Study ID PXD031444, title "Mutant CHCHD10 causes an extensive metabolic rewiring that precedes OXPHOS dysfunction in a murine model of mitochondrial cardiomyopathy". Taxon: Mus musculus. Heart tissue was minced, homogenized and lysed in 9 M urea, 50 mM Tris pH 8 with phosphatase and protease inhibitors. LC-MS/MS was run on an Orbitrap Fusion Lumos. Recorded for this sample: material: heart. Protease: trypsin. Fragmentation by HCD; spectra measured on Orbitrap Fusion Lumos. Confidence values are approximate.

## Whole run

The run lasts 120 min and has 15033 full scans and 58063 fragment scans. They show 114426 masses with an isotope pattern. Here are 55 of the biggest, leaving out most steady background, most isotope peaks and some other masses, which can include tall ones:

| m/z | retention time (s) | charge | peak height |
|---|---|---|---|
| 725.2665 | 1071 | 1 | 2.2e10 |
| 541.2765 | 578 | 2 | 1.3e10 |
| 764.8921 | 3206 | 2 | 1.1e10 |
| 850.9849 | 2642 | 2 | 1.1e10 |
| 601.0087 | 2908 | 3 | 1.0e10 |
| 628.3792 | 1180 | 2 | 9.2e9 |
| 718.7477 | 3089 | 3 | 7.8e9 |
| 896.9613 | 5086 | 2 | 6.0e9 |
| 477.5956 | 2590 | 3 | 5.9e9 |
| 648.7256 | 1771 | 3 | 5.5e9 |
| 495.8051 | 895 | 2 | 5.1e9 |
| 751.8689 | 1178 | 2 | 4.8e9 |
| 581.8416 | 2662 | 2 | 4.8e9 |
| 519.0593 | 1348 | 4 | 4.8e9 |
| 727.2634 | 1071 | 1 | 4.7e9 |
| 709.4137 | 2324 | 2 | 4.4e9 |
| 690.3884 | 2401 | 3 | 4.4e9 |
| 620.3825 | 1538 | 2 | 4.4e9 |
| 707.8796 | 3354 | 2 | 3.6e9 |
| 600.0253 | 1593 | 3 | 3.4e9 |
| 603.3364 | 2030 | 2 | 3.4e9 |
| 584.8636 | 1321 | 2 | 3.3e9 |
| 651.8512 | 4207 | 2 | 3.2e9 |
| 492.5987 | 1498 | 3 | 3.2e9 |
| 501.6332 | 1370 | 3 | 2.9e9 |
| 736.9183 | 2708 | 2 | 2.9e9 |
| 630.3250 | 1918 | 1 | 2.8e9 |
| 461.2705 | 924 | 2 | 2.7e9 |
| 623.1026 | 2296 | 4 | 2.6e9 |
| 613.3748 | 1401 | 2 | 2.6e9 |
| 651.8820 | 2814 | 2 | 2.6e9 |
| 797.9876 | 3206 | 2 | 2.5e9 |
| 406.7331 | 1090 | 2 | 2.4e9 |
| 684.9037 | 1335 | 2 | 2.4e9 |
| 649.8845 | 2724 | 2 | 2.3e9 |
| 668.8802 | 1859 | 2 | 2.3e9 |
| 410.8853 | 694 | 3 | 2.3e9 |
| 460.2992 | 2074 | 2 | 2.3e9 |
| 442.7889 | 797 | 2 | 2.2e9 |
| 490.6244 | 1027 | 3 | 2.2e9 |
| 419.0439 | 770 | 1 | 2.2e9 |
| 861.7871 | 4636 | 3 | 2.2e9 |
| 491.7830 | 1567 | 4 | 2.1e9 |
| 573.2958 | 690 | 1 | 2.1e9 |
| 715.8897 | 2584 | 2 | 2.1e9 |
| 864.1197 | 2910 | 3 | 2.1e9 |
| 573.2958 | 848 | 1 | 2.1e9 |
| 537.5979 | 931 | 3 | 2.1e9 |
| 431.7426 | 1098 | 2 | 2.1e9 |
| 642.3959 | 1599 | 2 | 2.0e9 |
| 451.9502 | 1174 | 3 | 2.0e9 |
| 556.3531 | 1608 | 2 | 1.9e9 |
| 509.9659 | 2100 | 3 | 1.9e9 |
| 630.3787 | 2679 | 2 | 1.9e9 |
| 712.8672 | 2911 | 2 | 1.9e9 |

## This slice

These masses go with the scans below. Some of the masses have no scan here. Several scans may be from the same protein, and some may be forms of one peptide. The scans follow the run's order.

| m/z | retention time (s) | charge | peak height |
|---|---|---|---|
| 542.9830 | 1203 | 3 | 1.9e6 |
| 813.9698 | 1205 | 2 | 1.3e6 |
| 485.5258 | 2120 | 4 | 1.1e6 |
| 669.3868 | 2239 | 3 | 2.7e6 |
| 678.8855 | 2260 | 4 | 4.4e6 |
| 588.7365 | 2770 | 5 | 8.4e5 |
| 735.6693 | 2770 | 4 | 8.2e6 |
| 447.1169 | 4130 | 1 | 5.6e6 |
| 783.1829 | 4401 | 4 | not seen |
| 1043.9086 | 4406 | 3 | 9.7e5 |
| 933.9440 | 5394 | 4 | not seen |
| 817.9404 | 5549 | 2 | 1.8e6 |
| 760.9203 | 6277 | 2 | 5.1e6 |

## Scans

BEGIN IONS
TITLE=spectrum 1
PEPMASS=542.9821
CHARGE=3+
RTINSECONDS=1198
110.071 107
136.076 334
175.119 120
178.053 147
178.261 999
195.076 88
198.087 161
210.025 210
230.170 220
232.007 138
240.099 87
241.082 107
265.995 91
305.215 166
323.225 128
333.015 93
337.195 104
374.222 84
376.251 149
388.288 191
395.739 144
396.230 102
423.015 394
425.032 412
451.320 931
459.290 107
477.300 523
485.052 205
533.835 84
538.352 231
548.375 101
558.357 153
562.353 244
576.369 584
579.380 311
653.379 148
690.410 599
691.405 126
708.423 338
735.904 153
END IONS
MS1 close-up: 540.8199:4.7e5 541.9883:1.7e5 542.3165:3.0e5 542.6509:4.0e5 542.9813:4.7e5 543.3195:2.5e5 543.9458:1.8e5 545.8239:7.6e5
Sequence: [+304.2071]-ATVNTQEQK[+304.2071] (0.99)
Fragment assignments: 305.215 intact tag, 376.251 b1, 451.320 y1, 459.290 b2-H2O, 477.300 b2, 548.375 a3, 558.357 b3-H2O, 562.353 y2-NH3, 576.369 b3, 579.380 y2, 690.410 b4, 708.423 y3

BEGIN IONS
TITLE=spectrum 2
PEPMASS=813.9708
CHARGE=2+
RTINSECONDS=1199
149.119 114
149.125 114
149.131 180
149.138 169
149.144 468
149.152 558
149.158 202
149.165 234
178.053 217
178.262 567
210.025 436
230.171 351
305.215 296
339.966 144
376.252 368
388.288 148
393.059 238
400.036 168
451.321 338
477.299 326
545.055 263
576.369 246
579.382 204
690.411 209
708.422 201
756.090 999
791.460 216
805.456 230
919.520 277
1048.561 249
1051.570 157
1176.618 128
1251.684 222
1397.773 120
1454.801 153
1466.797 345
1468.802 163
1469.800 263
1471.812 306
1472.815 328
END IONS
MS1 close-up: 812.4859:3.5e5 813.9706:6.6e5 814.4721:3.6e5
Same neutral mass as scan 1, in a different charge state and at about the same time. The peaks in common include that scan's b1, b2, b3, b4, y1, y2 and y3.
Sequence: [+304.2071]-ATVNTQEQK[+304.2071] (0.99)
Fragment assignments: 305.215 intact tag, 376.252 b1, 451.321 y1, 477.299 b2, 576.369 b3, 579.382 y2, 690.411 b4, 708.422 y3, 791.460 b5, 805.456 prec-NH3^2, 919.520 b6, 1048.561 b7, 1051.570 y6, 1176.618 b8, 1251.684 y8

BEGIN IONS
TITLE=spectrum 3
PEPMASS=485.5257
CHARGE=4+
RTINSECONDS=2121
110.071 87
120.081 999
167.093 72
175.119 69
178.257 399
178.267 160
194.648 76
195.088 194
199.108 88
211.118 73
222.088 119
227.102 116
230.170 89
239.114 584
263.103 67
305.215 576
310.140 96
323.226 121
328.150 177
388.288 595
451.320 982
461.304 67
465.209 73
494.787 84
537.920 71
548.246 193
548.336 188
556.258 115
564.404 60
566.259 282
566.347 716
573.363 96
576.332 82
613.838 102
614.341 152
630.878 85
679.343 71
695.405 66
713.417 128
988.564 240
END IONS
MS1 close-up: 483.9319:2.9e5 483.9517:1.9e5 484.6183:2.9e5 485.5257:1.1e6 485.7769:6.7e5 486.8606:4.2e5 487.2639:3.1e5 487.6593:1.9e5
Sequence: THPETLDK[+304.2071]FDK[+304.2071] (0.99)
Fragment assignments: 110.071 imm. H, 120.081 imm. F, 199.108 internal PE-CO, 211.118 a2, 227.102 internal PE, 239.114 b2, 263.103 internal FD, 305.215 intact tag, 310.140 internal PET-H2O, 328.150 internal PET, 451.320 y1, 465.209 b4, 548.246 b5-H2O, 548.336 y2-H2O, 556.258 internal PETLD, 566.259 b5, 566.347 y2, 573.363 y4^2, 613.838 b8^2, 614.341 b8^2+i, 630.878 y5^2, 679.343 b6, 695.405 y3-H2O, 713.417 y3, 988.564 internal PETLDK[+304.2071]

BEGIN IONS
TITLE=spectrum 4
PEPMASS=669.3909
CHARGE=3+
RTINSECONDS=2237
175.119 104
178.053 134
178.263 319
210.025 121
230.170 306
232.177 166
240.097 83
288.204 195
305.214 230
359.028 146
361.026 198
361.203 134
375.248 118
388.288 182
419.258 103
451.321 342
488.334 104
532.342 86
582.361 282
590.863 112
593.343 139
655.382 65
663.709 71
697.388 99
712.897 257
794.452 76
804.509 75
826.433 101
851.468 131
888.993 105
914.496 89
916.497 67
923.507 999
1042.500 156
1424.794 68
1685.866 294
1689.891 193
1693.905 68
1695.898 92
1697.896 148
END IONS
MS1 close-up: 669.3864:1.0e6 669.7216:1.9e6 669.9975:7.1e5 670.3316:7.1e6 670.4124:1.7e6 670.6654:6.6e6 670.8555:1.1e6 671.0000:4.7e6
Sequence: [+304.2071]-NLK[+304.2071]SEEDMK[+304.2071] (0.90)
Fragment assignments: 305.214 intact tag, 419.258 b1, 451.321 y1, 532.342 b2, 582.361 y2, 590.863 b5^2, 655.382 b6^2, 663.709 prec-NH3^3, 697.388 y3, 712.897 b7^2, 794.452 y8^2, 826.433 y4, 1042.500 y6, 1424.794 b7

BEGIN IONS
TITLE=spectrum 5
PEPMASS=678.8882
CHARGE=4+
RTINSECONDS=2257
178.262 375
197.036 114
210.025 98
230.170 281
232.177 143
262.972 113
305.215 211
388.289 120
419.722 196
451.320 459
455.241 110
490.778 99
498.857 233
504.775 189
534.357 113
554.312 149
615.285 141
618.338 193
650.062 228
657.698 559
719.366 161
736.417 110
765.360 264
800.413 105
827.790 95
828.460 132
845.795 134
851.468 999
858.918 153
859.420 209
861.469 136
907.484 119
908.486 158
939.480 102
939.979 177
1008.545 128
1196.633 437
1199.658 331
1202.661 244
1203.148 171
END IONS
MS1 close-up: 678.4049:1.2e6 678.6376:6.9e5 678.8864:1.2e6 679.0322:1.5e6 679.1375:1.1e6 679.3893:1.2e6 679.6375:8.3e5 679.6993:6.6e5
Sequence: [+304.2071]-SEEDMK[+304.2071]GSEDLK[+304.2071]K[+304.2071] (0.90)
Fragment assignments: 305.215 intact tag, 451.320 y1, 498.857 y3^2, 650.062 y9^3, 765.360 b4, 858.918 b10^2, 859.420 b10^2+i

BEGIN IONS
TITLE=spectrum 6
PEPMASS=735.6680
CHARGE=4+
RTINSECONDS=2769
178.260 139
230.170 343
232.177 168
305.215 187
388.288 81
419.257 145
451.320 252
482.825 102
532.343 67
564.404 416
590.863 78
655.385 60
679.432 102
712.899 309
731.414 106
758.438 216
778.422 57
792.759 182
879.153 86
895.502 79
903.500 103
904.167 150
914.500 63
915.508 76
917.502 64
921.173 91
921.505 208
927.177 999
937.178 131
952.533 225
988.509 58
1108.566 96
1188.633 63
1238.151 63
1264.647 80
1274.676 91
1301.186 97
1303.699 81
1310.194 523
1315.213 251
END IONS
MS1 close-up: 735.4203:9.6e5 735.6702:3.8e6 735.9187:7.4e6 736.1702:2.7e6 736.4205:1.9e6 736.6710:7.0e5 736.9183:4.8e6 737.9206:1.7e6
Against scan 4, this peptide measures about 933.49 Da heavier. Recurring here: scan 4's b1, b2, b5^2, b6^2, b7^2 and y1.
Sequence: [+304.2071]-NLK[+304.2071]SEEDMK[+304.2071]GSEDLK[+304.2071] (0.99)
Fragment assignments: 305.215 intact tag, 419.257 b1, 451.320 y1, 482.825 b3^2, 532.343 b2, 564.404 y2, 590.863 b5^2, 655.385 b6^2, 679.432 y3, 712.899 b7^2, 731.414 prec-NH3^4, 758.438 y8^2, 778.422 b8^2, 792.759 b13^3, 895.502 y5, 952.533 y6, 988.509 y12^2, 1188.633 b13^2

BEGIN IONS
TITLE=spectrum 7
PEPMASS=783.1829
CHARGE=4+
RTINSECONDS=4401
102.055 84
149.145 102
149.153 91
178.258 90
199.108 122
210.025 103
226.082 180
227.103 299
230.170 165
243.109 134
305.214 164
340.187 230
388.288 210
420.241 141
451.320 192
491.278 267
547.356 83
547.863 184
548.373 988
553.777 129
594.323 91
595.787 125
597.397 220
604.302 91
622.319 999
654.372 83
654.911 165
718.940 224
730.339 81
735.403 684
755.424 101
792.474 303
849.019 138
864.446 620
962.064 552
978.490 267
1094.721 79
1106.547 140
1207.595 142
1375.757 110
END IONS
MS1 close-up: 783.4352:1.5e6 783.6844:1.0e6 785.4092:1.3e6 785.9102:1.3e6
Sequence: [+304.2071]-DAMLENQTPELFQDVNK[+304.2071]PK[+304.2071] (0.99)
Fragment assignments: 102.055 imm. E, 199.108 internal TP, 227.103 internal PE, 243.109 internal NQ, 305.214 intact tag, 340.187 internal PEL, 420.241 b1, 451.320 y1, 491.278 b2, 547.356 internal NK[+304.2071], 547.863 y4^2, 548.373 y2, 594.323 a3, 597.397 y5^2, 604.302 b3-H2O, 622.319 b3, 654.911 y6^2, 718.940 y7^2, 730.339 internal PELFQD, 735.403 b4, 792.474 y8^2, 849.019 y9^2, 864.446 b5, 962.064 y11^2, 978.490 b6, 1094.721 y4, 1106.547 b7, 1207.595 b8

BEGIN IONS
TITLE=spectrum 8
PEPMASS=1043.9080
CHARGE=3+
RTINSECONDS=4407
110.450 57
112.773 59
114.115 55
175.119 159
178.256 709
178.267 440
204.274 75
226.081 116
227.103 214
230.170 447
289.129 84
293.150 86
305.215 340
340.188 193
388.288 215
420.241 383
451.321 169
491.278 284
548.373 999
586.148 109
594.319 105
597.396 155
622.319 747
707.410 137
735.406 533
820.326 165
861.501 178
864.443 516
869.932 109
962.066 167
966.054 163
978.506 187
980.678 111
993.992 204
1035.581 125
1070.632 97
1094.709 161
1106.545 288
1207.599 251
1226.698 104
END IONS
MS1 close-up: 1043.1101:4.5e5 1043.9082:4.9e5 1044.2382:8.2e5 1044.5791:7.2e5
The same neutral mass as scan 7, at another charge and at about the same time. The peaks in common include that scan's b6, b7, b8, y1, y2, y4, y5^2 and y11^2.
Sequence: [+304.2071]-DAMLENQTPELFQDVNK[+304.2071]PK[+304.2071] (0.99)
Fragment assignments: 227.103 internal PE, 305.215 intact tag, 340.188 internal PEL, 420.241 b1, 451.321 y1, 491.278 b2, 548.373 y2, 594.319 a3, 597.396 y5^2, 622.319 b3, 707.410 a4, 735.406 b4, 864.443 b5, 962.066 y11^2, 978.506 b6, 980.678 y3, 1094.709 y4, 1106.545 b7, 1207.599 b8

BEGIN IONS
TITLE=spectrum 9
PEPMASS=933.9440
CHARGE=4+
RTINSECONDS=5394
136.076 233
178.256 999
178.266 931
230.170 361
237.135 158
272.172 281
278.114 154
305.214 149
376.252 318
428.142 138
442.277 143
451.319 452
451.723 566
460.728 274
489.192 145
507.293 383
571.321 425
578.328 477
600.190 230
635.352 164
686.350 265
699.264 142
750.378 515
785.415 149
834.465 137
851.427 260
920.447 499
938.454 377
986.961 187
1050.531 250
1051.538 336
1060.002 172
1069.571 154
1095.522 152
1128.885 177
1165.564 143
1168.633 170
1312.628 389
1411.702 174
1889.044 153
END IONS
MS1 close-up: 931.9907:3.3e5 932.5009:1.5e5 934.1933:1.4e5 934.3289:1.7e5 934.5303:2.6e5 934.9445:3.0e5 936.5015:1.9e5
Sequence: [+304.2071]-AMAGDTSLSENYAFAGMYHVFDQHVDEAVPR (0.99)
Fragment assignments: 136.076 imm. Y, 237.135 internal HV, 272.172 y2, 278.114 internal NY, 305.214 intact tag, 376.252 b1, 442.277 y4, 489.192 internal GMYH, 507.293 b2, 571.321 y5, 578.328 b3, 635.352 b4, 686.350 y6, 750.378 b5, 785.415 y7, 851.427 b6, 920.447 b7-H2O, 938.454 b7, 1050.531 y9, 1051.538 b8, 1165.564 y10, 1312.628 y11, 1411.702 y12

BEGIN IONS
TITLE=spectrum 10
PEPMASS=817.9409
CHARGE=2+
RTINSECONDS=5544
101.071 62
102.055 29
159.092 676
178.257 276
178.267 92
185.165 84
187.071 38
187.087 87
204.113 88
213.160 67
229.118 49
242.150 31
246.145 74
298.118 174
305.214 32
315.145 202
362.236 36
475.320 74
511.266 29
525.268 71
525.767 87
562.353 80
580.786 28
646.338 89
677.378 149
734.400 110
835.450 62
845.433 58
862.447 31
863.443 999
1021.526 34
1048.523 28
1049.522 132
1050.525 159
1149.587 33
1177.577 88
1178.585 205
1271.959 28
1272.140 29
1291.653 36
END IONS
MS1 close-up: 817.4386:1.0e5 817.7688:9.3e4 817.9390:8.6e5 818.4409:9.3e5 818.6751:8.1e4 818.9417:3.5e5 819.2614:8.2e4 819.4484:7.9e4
Sequence: [+304.2071]-GLSDGEWQLVLN (0.99)
Fragment assignments: 101.071 imm. Q, 102.055 imm. E, 159.092 imm. W, 185.165 internal LV-CO, 187.071 internal GE, 213.160 internal LV, 229.118 y2-NH3, 242.150 internal QL, 246.145 y2, 305.214 intact tag, 315.145 internal WQ, 362.236 b1, 475.320 b2, 562.353 b3, 677.378 b4, 734.400 b5, 835.450 a6, 845.433 b6-H2O, 863.443 b6, 1021.526 a7, 1049.522 b7, 1050.525 b7+i, 1149.587 a8, 1177.577 b8

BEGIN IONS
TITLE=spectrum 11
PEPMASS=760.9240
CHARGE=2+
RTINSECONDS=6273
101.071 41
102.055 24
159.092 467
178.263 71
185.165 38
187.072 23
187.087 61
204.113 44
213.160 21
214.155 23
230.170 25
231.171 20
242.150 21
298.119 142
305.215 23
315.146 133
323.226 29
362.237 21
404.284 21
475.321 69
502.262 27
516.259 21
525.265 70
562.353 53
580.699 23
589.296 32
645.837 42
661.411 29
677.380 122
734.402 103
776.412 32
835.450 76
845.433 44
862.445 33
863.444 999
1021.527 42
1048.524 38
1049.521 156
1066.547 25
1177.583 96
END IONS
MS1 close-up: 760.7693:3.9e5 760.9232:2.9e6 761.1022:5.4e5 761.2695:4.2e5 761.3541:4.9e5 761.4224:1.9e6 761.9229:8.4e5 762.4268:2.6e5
Compared with scan 10, this peptide measures about 114.03 Da lighter. Recurring here: that scan's b1, b2, b3, b4, b5, b6, b7 and b8.
Sequence: [+304.2071]-GLSDGEWQLVL (0.90)
Fragment assignments: 101.071 imm. Q, 102.055 imm. E, 159.092 imm. W, 187.072 internal GE, 213.160 y2-H2O, 214.155 internal QL-CO, 231.171 y2, 242.150 internal QL, 305.215 intact tag, 315.146 internal WQ, 362.237 b1, 475.321 b2, 562.353 b3, 677.380 b4, 734.402 b5, 835.450 a6, 845.433 b6-H2O, 863.444 b6, 1021.527 a7, 1049.521 b7, 1177.583 b8

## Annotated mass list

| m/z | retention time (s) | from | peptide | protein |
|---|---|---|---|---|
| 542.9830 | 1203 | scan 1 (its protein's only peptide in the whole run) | [+304.2071]-ATVNTQEQK[+304.2071] | Map2k3 (rests on one peptide) |
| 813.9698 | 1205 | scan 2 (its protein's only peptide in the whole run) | [+304.2071]-ATVNTQEQK[+304.2071] | Map2k3 (rests on one peptide) |
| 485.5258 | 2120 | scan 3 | THPETLDK[+304.2071]FDK[+304.2071] | Mb |
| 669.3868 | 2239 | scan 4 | [+304.2071]-NLK[+304.2071]SEEDMK[+304.2071] | Mb |
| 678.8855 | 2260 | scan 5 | [+304.2071]-SEEDMK[+304.2071]GSEDLK[+304.2071]K[+304.2071] | Mb |
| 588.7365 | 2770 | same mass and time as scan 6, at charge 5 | [+304.2071]-NLK[+304.2071]SEEDMK[+304.2071]GSEDLK[+304.2071] | Mb |
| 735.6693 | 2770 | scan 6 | [+304.2071]-NLK[+304.2071]SEEDMK[+304.2071]GSEDLK[+304.2071] | Mb |
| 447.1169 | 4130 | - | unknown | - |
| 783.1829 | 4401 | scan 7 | [+304.2071]-DAMLENQTPELFQDVNK[+304.2071]PK[+304.2071] | Fasn |
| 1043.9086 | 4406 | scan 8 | [+304.2071]-DAMLENQTPELFQDVNK[+304.2071]PK[+304.2071] | Fasn |
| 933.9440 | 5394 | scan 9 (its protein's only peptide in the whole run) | [+304.2071]-AMAGDTSLSENYAFAGMYHVFDQHVDEAVPR | Wdr13 (rests on one peptide) |
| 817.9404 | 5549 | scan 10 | [+304.2071]-GLSDGEWQLVLN | Mb |
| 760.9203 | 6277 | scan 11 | [+304.2071]-GLSDGEWQLVL | Mb |

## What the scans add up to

- Scans 3, 4, 5, 6, 10 and 11: 6 peptides of Myoglobin (Mb, P04247). These scans cover residues 2-13, 36-46 and 49-64 of its 154 residues.